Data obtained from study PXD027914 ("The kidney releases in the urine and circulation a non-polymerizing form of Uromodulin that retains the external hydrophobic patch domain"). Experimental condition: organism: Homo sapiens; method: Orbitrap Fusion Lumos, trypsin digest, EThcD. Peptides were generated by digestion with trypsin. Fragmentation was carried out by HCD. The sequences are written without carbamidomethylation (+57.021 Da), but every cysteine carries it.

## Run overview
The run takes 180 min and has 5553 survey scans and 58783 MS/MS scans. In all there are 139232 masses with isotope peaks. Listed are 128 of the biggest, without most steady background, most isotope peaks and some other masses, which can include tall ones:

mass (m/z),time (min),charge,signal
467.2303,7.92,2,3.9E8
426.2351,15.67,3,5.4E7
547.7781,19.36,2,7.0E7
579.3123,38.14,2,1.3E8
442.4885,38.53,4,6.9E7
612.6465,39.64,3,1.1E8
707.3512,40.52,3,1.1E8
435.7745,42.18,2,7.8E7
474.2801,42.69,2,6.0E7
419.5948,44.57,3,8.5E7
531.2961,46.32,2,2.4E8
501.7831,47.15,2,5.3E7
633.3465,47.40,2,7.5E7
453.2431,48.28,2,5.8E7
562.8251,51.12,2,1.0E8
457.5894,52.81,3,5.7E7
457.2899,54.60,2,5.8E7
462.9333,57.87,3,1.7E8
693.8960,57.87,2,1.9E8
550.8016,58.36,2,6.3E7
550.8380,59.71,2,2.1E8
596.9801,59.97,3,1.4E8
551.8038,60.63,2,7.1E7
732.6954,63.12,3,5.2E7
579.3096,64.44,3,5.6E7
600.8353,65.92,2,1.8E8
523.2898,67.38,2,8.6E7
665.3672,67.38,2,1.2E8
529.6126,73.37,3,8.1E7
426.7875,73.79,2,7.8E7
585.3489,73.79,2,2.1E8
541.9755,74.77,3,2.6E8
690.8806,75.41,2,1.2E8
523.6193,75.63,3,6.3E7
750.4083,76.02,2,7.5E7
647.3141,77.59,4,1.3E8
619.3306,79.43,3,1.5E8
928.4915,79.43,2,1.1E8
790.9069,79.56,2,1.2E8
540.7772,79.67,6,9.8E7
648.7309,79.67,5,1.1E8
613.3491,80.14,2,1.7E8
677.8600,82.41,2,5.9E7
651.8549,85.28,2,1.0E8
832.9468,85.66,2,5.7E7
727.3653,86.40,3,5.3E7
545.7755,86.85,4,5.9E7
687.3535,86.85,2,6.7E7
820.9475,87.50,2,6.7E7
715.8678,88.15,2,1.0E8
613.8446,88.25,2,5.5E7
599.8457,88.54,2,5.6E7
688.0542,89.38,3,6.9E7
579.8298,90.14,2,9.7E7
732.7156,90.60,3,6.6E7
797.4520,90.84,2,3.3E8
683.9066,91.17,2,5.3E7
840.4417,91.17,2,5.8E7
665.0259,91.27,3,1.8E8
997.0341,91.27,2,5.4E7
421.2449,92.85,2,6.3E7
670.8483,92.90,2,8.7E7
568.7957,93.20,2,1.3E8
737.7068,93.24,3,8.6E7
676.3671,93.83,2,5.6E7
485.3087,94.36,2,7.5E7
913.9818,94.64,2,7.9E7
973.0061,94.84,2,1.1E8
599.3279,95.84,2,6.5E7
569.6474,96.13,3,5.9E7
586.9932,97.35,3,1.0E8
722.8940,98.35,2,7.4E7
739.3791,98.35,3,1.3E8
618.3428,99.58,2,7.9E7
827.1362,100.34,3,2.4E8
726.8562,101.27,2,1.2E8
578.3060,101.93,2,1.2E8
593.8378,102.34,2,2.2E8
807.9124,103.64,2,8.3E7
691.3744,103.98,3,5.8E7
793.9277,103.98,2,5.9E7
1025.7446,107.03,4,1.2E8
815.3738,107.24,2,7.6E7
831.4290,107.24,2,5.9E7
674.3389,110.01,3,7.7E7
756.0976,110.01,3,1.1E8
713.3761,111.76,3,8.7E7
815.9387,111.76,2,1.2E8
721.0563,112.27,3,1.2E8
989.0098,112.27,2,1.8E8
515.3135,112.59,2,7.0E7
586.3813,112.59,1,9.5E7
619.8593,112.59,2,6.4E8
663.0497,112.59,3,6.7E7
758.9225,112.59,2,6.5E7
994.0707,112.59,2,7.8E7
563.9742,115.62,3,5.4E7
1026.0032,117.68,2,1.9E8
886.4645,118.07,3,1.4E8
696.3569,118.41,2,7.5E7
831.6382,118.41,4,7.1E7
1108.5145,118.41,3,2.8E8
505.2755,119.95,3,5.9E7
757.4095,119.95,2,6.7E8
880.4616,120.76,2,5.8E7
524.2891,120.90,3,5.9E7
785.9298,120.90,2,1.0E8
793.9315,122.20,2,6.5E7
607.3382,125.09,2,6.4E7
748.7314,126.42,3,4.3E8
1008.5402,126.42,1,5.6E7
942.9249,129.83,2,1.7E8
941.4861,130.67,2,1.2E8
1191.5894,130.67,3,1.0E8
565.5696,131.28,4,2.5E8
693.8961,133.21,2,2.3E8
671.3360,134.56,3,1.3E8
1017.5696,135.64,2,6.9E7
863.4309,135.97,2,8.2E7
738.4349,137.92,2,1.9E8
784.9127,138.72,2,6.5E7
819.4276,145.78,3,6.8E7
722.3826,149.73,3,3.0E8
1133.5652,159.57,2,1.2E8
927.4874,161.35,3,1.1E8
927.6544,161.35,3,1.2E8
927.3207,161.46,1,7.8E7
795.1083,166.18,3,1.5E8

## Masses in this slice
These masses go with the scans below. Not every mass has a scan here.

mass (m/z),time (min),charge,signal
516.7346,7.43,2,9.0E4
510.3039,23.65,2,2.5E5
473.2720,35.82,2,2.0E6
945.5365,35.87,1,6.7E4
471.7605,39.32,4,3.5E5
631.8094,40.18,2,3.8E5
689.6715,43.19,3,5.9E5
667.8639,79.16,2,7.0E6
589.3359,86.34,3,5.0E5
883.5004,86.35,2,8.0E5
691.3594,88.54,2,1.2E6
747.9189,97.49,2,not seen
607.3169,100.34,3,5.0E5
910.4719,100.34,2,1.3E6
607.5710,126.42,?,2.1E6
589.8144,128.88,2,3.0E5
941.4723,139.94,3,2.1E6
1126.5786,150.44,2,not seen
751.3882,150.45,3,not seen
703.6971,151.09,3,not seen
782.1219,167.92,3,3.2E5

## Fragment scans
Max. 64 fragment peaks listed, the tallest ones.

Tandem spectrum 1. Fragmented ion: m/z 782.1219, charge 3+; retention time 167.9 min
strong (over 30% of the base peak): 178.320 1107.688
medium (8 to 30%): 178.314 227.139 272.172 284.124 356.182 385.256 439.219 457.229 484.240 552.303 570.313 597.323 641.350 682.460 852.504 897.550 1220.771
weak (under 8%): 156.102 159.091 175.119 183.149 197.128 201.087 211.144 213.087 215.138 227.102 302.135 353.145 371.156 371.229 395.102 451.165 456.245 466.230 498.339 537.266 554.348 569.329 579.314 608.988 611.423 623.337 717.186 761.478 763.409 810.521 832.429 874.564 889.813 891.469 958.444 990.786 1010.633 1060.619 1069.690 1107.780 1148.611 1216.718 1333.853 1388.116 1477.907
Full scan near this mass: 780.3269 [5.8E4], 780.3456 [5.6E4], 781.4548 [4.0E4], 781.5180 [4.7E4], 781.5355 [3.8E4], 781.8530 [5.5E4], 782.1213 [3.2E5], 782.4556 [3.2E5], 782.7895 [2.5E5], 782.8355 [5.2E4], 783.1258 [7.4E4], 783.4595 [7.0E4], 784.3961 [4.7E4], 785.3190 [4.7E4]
What each peak is: no assignments
Peptide candidates: no reliable match

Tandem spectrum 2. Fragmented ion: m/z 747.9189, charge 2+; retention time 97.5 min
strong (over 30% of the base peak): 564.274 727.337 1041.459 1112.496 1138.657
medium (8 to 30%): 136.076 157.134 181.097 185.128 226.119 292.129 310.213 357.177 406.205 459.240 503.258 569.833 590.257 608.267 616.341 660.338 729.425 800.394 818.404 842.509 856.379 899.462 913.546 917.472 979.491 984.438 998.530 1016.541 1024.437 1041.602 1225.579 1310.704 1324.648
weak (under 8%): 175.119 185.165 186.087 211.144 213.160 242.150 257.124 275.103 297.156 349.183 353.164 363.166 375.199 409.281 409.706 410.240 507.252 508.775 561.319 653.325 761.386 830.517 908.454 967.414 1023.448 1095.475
What each peak is: 1138.66 -> y10, 564.27 -> b6-H2O, 569.83 -> y10(2+), 913.55 -> y8, 842.51 -> y7, 729.43 -> y6, 185.13 -> b2, 616.34 -> y5, 157.13 -> a2, 357.18 -> b4, 503.26 -> y4, 1310.70 -> y12, 1041.60 -> y9, 297.16 -> int(PQA), 175.12 -> y1, 242.15 -> b3, 375.20 -> y3, 410.24 -> int(PQAL), 561.32 -> y10-NH3(2+), 653.33 -> b7
Peptide candidates: {"LAGDPQALLLQAER": "near certain"}
Another precursor seems to contribute: YQASGTPLVVIAGQEYGTGSSR (3+, m/z 747.71): 292.13 -> b2, 349.18 -> y3, 363.17 -> b3, 406.21 -> y4, 507.25 -> y5, 608.27 -> b6, 727.34 -> y7, 818.40 -> b8, 856.38 -> y8, 917.47 -> b9, 984.44 -> y9, 1016.54 -> b10, 1041.46 -> y10, 1112.50 -> y11, 1225.58 -> y12, 1324.65 -> y13

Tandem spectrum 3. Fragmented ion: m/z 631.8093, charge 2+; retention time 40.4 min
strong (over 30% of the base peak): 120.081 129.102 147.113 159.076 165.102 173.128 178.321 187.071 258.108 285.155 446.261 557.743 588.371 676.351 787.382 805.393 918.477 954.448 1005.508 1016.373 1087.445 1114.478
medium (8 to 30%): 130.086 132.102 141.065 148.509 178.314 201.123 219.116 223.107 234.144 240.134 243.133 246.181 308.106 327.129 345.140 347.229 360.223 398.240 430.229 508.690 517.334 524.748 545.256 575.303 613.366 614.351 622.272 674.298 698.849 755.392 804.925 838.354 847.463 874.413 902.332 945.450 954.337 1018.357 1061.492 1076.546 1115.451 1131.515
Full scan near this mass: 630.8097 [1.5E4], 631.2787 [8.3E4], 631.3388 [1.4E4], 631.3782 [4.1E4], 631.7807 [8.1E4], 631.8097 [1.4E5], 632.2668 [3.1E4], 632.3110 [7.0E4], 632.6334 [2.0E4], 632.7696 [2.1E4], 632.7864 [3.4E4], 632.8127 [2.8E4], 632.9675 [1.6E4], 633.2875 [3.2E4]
What each peak is: 187.07 -> b2, 805.39 -> y7, 676.35 -> y6, 159.08 -> a2, 1005.51 -> y9, 787.38 -> y7-H2O, 258.11 -> b3, 557.74 -> b11-NH3(2+), 446.26 -> y4, 1114.48 -> b11-NH3, 918.48 -> y8, 1076.55 -> y10, 327.13 -> b4-H2O, 1131.52 -> b11, 575.30 -> y5, 132.10 -> y1, 345.14 -> b4, 243.13 -> y2-H2O, 945.45 -> b9
Peptide candidates: {"GEASLETEKGEL": "near certain"}

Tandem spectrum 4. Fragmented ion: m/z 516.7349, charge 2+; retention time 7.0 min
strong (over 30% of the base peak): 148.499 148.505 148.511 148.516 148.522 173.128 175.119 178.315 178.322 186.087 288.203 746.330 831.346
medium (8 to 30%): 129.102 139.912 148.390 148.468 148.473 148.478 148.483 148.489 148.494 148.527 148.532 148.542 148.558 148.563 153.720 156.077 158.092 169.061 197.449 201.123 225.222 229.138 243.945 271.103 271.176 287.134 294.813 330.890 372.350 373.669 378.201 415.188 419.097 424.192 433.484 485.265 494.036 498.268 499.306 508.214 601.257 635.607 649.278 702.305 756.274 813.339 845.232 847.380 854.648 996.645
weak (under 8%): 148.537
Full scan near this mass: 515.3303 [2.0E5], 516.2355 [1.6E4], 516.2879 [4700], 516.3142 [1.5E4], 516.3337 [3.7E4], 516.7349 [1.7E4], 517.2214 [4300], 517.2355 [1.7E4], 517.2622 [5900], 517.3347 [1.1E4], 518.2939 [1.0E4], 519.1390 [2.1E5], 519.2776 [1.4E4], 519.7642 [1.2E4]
What each peak is: 173.13 -> a2, 831.35 -> y7, 201.12 -> b2, 156.08 -> y1, 813.34 -> y7-H2O, 601.26 -> y5, 271.10 -> y2, 702.31 -> y6
Peptide candidates: {"TVETTTQDH selected as M+1": "likely"}

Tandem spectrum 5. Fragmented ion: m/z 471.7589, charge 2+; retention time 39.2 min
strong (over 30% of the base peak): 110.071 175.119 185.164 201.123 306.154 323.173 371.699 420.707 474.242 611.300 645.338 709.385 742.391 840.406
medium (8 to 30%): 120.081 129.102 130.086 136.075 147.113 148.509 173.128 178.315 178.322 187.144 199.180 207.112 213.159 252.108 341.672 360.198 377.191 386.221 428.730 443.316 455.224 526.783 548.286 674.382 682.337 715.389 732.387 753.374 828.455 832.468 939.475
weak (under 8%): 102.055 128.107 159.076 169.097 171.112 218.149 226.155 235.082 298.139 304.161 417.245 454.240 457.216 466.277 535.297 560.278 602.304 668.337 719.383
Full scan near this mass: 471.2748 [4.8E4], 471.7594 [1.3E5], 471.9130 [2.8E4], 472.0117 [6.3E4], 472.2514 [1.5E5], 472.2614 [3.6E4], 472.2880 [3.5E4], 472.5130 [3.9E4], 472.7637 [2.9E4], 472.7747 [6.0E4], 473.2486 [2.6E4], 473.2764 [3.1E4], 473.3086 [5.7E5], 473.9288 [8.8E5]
What each peak is: 371.70 -> y6(2+), 645.34 -> y5, 742.39 -> y6, 175.12 -> y1, 323.17 -> y5(2+), 201.12 -> b2, 173.13 -> a2, 548.29 -> y4, 102.06 -> imm(E), 417.25 -> y3, 304.16 -> y2
Peptide candidates: {"VTPPMIER": "very likely"}

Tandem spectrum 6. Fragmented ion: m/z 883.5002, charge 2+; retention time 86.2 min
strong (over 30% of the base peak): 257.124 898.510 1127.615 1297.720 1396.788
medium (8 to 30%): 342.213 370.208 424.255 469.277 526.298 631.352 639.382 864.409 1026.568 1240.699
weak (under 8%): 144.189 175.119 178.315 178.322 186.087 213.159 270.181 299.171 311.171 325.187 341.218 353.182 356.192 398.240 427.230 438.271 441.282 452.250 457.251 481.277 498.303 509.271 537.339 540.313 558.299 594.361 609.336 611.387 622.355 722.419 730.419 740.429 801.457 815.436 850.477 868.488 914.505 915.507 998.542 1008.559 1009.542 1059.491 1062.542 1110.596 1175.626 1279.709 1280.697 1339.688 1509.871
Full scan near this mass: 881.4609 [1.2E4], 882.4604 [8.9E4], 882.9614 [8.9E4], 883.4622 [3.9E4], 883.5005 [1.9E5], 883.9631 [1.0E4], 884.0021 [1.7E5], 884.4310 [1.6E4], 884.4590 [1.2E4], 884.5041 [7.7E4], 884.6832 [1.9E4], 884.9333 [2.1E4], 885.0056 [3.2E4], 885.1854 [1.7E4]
What each peak is: 898.51 -> y9, 1297.72 -> y13, 1127.62 -> y11, 257.12 -> b3, 1396.79 -> y14, 1026.57 -> y10, 370.21 -> b4, 1240.70 -> y12, 526.30 -> b6, 342.21 -> y3-NH3, 631.35 -> y6, 469.28 -> b5, 639.38 -> b7, 441.28 -> a5, 452.25 -> b5-NH3, 509.27 -> b6-NH3, 1009.54 -> y10-NH3, 740.43 -> b8, 1509.87 -> y15, 611.39 -> a7, 730.42 -> y7, 498.30 -> a6, 1280.70 -> y13-NH3, 186.09 -> int(GQ), 175.12 -> y1, 398.24 -> int(GQIV), 722.42 -> b8-H2O, 270.18 -> int(IVG), 622.36 -> b7-NH3, 1110.60 -> y11-NH3, 868.49 -> b9, 850.48 -> b9-H2O, 801.46 -> y8, 1279.71 -> y13-H2O, 213.16 -> int(IV), 341.22 -> int(QIV), 353.18 -> b4-NH3, 1008.56 -> y10-H2O
Peptide candidates: {"AGQIVGITQPAVSNALAR": "near certain"}
Another precursor seems to contribute: AVGAQYLM(ox)VGSITPAGGR (2+, m/z 882.46): 299.17 -> b4, 427.23 -> b5, 457.25 -> y5, 558.30 -> y6, 815.44 -> y9, 914.51 -> y10

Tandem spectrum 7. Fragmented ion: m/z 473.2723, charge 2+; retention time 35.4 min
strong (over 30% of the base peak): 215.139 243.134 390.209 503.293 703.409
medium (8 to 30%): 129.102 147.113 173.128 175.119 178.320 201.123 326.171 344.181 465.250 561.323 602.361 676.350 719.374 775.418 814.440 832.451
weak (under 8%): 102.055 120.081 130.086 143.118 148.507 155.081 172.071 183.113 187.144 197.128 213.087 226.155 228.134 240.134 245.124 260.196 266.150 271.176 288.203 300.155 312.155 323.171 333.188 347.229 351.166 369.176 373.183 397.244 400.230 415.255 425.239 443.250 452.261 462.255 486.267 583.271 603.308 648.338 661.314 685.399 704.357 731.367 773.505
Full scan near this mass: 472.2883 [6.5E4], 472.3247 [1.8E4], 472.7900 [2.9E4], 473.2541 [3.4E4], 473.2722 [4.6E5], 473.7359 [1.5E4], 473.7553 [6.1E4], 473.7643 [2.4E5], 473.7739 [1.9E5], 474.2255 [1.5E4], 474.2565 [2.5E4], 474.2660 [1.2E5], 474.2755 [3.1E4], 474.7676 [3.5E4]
What each peak is: 703.41 -> y7, 503.29 -> y5, 390.21 -> y4, 215.14 -> a2, 243.13 -> b2, 602.36 -> y6, 832.45 -> y8, 326.17 -> b3-H2O, 173.13 -> int(TV-CO), 344.18 -> b3, 814.44 -> y8-H2O, 201.12 -> int(TV), 175.12 -> y1, 425.24 -> b4-H2O, 102.06 -> imm(E), 373.18 -> y4-NH3, 685.40 -> y7-H2O, 443.25 -> b4, 333.19 -> y3, 486.27 -> y5-NH3, 183.11 -> int(TV-H2O), 245.12 -> y2-NH3, 415.26 -> a4
Peptide candidates: {"LETVLGASR": "near certain"}

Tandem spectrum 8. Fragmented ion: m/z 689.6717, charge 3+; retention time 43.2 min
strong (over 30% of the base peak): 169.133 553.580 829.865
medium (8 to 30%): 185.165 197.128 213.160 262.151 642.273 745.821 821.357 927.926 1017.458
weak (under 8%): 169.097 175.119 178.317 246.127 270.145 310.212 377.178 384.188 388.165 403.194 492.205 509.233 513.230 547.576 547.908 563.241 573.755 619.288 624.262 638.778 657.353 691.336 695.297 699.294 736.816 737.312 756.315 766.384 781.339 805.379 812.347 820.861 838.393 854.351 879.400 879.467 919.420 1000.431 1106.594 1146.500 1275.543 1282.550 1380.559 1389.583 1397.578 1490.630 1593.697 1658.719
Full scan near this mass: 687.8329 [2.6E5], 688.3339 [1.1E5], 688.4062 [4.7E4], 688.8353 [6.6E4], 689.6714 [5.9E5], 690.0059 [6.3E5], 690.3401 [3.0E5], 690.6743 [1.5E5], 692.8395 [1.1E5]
What each peak is: no assignments
Peptide candidates: no confident match

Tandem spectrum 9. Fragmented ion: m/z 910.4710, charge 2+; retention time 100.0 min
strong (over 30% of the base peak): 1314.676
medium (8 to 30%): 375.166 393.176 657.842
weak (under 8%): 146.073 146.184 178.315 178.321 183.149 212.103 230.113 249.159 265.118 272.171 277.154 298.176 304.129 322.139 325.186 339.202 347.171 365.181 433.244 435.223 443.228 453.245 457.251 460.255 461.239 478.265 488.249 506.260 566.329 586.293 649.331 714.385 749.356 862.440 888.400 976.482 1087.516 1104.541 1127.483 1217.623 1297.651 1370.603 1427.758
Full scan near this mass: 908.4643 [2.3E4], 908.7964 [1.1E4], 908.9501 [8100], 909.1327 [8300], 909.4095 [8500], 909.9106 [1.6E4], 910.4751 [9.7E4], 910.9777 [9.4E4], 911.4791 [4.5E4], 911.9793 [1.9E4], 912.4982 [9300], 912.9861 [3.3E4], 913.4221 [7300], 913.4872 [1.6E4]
What each peak is: 1314.68 -> y11, 375.17 -> b4-H2O, 657.84 -> y11(2+), 393.18 -> b4, 976.48 -> y8, 478.27 -> a5, 365.18 -> a4, 1104.54 -> y9, 749.36 -> y6, 272.17 -> y2, 230.11 -> b3, 457.25 -> y4, 1427.76 -> y12, 1217.62 -> y10, 488.25 -> b5-H2O, 1297.65 -> y11-NH3, 714.39 -> y12(2+), 862.44 -> y7, 212.10 -> b3-H2O, 586.29 -> y5, 506.26 -> b5, 339.20 -> int(PLQ), 249.16 -> int(YI-CO), 304.13 -> int(GTY-H2O), 1087.52 -> y9-NH3, 566.33 -> int(PLQNL), 265.12 -> int(TY), 649.33 -> y11-NH3(2+), 322.14 -> int(GTY), 277.15 -> int(YI), 453.25 -> int(PLQN), 435.22 -> int(GTYI)
Peptide candidates: {"AGTYIPLQNLYEGQPR": "near certain"}

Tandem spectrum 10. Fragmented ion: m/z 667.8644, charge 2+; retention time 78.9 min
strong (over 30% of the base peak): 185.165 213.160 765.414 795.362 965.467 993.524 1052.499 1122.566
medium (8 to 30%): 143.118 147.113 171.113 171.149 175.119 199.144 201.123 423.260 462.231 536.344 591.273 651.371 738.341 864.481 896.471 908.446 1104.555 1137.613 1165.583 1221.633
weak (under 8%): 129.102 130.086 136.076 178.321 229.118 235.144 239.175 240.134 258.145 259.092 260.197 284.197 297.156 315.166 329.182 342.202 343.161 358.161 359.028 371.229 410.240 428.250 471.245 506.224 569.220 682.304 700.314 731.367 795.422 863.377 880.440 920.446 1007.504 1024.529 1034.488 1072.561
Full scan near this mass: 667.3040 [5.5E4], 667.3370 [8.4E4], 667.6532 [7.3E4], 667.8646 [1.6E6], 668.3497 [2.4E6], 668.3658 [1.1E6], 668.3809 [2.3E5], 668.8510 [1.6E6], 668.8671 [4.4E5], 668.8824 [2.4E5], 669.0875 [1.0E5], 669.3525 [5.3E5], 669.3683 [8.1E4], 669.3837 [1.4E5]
What each peak is: 185.17 -> a2, 1122.57 -> y9, 213.16 -> b2, 993.52 -> y8, 765.41 -> y6, 864.48 -> y7, 423.26 -> y3, 201.12 -> int(VE-CO), 536.34 -> y4, 1104.56 -> y9-H2O, 147.11 -> y1, 1221.63 -> y10, 651.37 -> y5, 229.12 -> int(VE), 260.20 -> y2, 259.09 -> int(EE), 343.16 -> int(EVN), 342.20 -> b3, 358.16 -> int(VEE), 506.22 -> int(NDLY), 471.25 -> b4, 136.08 -> imm(Y), 129.10 -> y1-H2O, 130.09 -> y1-NH3
Peptide candidates: {"LVEEVNDLYIK": "near certain"}
Another precursor seems to contribute: AVISGLGFETADR (2+, m/z 668.35): 171.11 -> b2, 175.12 -> y1, 284.20 -> b3, 371.23 -> b4, 428.25 -> b5, 462.23 -> y4, 591.27 -> y5, 738.34 -> y6, 795.36 -> y7, 908.45 -> y8, 965.47 -> y9, 1052.50 -> y10, 1165.58 -> y11

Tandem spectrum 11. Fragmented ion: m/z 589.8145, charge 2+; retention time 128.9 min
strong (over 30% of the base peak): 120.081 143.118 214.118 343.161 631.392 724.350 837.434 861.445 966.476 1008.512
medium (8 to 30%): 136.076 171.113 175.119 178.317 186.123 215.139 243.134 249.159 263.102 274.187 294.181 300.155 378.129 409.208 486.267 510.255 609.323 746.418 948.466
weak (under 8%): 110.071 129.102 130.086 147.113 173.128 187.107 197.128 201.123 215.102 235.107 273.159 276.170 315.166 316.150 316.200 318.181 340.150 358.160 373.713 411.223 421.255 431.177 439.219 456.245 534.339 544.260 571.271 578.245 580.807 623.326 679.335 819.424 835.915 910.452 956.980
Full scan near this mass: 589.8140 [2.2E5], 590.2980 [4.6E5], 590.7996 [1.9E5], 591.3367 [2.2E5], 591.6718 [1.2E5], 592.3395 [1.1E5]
What each peak is: 631.39 -> y5, 143.12 -> a2, 120.08 -> imm(F), 861.45 -> y7, 1008.51 -> y8, 746.42 -> y6, 171.11 -> b2, 274.19 -> y2, 378.13 -> int(FDD), 263.10 -> int(FD), 175.12 -> y1, 421.26 -> y3, 235.11 -> int(FD-CO), 316.20 -> y5(2+), 534.34 -> y4, 318.18 -> b3, 373.71 -> y6(2+), 580.81 -> precursor-H2O(2+)
Peptide candidates: {"GLFDDPLFVR": "near certain"}

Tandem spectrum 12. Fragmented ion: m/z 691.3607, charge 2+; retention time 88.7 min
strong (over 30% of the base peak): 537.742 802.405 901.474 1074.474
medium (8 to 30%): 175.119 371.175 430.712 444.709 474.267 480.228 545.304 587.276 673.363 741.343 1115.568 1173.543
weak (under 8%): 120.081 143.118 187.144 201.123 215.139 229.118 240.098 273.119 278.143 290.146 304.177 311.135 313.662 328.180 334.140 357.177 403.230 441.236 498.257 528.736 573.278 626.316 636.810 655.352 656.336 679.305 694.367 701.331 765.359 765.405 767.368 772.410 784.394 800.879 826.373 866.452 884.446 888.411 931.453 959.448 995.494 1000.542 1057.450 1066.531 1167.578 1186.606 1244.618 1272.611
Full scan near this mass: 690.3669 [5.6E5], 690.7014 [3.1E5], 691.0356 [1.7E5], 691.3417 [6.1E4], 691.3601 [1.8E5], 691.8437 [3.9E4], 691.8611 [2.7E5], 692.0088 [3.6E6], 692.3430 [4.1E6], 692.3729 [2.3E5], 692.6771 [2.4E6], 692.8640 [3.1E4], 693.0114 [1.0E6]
What each peak is: 175.12 -> y1, 1167.58 -> y10, 187.14 -> a2, 866.45 -> y7, 995.49 -> y8, 1066.53 -> y9, 694.37 -> y5, 215.14 -> b2, 765.41 -> y6
Peptide candidates: {"TLTAETAYWIGR": "very likely"}

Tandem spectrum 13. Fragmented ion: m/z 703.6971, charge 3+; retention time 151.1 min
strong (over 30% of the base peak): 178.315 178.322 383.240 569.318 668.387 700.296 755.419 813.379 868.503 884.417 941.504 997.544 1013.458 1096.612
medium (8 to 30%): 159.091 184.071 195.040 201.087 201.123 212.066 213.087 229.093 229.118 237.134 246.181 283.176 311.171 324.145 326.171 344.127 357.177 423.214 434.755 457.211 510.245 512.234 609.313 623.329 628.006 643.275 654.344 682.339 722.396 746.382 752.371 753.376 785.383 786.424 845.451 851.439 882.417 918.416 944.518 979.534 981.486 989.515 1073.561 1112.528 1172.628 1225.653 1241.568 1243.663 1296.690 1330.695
What each peak is: 755.42 -> y6, 997.54 -> y8, 868.50 -> y7, 1013.46 -> b10, 569.32 -> y4, 813.38 -> b8, 884.42 -> b9, 1096.61 -> y9, 383.24 -> y3, 700.30 -> b7, 668.39 -> y5, 1296.69 -> y11, 201.09 -> int(AE), 229.12 -> int(DI), 1225.65 -> y10, 1112.53 -> b11, 201.12 -> int(LS), 344.13 -> b3, 1241.57 -> b12, 213.09 -> int(PD), 510.25 -> int(SVWH), 423.21 -> int(VWH), 979.53 -> y8-H2O, 512.23 -> int(PDIGE), 785.38 -> a8, 989.52 -> y18(2+), 326.17 -> int(PDI), 457.21 -> b4, 246.18 -> y2, 643.28 -> b6, 324.15 -> int(WH), 159.09 -> imm(W), 237.13 -> int(HV), 434.76 -> y7(2+), 357.18 -> int(IGEG)
Peptide candidates: {"MPDIGEGIAEVELSVWHVK": "near certain"}
Another precursor seems to contribute: NNPGGVLQSAVEVVDHFVTK (3+, m/z 704.03): 229.09 -> b2, 746.38 -> y6, 845.45 -> y7, 944.52 -> y8, 1073.56 -> y9, 1172.63 -> y10, 1243.66 -> y11, 1330.70 -> y12

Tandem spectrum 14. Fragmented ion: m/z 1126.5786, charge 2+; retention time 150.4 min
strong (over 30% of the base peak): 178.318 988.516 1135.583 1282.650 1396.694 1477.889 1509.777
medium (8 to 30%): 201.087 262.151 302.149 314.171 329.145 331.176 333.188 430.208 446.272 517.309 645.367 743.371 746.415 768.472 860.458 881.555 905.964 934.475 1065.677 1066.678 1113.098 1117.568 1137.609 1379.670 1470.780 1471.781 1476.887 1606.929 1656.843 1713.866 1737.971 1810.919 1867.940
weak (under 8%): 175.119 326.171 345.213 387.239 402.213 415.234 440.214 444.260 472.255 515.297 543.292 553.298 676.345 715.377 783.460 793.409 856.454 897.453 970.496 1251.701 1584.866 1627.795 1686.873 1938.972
What each peak is: 1396.69 -> y12, 1135.58 -> y10, 1509.78 -> y13, 1282.65 -> y11, 988.52 -> y9, 905.96 -> y16(2+), 1810.92 -> y16, 860.46 -> y8, 1867.94 -> y17, 333.19 -> y3, 201.09 -> b2, 517.31 -> y5, 934.48 -> y17(2+), 314.17 -> b3, 262.15 -> y2, 746.42 -> y7, 446.27 -> y4, 1656.84 -> y14, 645.37 -> y6, 743.37 -> b8, 302.15 -> int(PGF), 1713.87 -> y15, 1117.57 -> b11, 1379.67 -> y12-NH3, 175.12 -> y1, 970.50 -> b10, 856.45 -> b9, 1938.97 -> y18, 715.38 -> a8, 676.35 -> int(PGFINF), 897.45 -> y16-NH3(2+), 415.23 -> int(PGFI)
Peptide candidates: {"AEIAGPGFINFFQNTQALASR": "very likely", "AEIAGPGFLNFFQNTQALASR": "long shot"}

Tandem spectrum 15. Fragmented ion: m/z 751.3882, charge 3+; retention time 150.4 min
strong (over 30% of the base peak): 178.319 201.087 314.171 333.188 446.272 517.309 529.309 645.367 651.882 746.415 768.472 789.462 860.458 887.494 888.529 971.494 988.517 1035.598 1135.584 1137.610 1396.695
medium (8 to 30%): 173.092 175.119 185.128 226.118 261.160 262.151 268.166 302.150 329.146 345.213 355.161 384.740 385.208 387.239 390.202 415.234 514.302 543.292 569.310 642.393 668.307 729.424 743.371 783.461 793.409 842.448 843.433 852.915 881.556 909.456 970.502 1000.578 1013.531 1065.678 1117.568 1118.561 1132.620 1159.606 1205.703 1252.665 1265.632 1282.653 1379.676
Same neutral mass as scan 14, at another charge and at about the same time. The peaks in common include that scan's y5, y6, y7, y8, y9, y10, y11 and y12.
What each peak is: 860.46 -> y8, 988.52 -> y9, 201.09 -> b2, 517.31 -> y5, 1135.58 -> y10, 645.37 -> y6, 314.17 -> b3, 746.42 -> y7, 333.19 -> y3, 971.49 -> y9-NH3, 1396.70 -> y12, 446.27 -> y4, 173.09 -> a2, 970.50 -> b10, 415.23 -> int(PGFI), 1118.56 -> y10-NH3, 843.43 -> y8-NH3, 262.15 -> y2, 1117.57 -> b11, 175.12 -> y1, 1282.65 -> y11, 743.37 -> b8, 302.15 -> int(PGF), 1379.68 -> y12-NH3, 226.12 -> int(AGP), 842.45 -> y8-H2O, 185.13 -> int(IA), 1265.63 -> y11-NH3, 385.21 -> b4, 261.16 -> int(FI)
Peptide candidates: {"AEIAGPGFINFFQNTQALASR": "very likely", "AEIAGPGFLNFFQNTQALASR": "long shot"}

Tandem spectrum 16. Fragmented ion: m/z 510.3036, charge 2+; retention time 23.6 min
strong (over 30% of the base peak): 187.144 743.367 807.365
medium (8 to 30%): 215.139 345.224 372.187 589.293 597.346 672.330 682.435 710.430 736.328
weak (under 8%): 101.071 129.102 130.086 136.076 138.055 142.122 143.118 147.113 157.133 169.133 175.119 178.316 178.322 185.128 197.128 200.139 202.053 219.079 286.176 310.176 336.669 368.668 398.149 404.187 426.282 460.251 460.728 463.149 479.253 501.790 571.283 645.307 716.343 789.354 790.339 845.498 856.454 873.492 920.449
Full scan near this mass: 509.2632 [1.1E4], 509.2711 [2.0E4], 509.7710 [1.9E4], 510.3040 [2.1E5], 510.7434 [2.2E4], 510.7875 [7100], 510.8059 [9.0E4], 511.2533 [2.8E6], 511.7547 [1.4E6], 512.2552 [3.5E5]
What each peak is: 597.35 -> b6, 710.43 -> b7, 682.44 -> a7, 136.08 -> imm(Y), 147.11 -> y1, 310.18 -> y2, 873.49 -> b8, 129.10 -> y1-H2O, 845.50 -> a8, 130.09 -> y1-NH3, 501.79 -> precursor-NH3(2+), 426.28 -> b4
Peptide candidates: {"RGIVGNIYK": "very likely"}
Another precursor seems to contribute: TIAM(ox)EDGLR (2+, m/z 511.25): 175.12 -> y1, 215.14 -> b2, 286.18 -> b3, 345.22 -> y3, 460.25 -> y4, 589.29 -> y5, 736.33 -> y6, 807.37 -> y7, 920.45 -> y8

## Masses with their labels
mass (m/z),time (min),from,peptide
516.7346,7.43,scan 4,TVETTTQDH selected as M+1 (uncertain)
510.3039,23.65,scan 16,RGIVGNIYK
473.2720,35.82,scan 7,LETVLGASR
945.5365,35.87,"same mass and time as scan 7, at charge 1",LETVLGASR
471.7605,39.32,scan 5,VTPPMIER
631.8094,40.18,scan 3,GEASLETEKGEL
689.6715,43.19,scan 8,not assigned
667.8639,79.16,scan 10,LVEEVNDLYIK
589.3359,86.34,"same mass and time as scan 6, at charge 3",AGQIVGITQPAVSNALAR
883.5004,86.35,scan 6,AGQIVGITQPAVSNALAR
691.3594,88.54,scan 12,TLTAETAYWIGR
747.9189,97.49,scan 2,LAGDPQALLLQAER
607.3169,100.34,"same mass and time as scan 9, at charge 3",AGTYIPLQNLYEGQPR
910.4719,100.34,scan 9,AGTYIPLQNLYEGQPR
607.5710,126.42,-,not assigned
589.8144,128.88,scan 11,GLFDDPLFVR
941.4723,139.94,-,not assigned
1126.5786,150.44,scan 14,AEIAGPGFINFFQNTQALASR
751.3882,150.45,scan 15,AEIAGPGFINFFQNTQALASR
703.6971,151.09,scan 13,MPDIGEGIAEVELSVWHVK
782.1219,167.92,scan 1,not assigned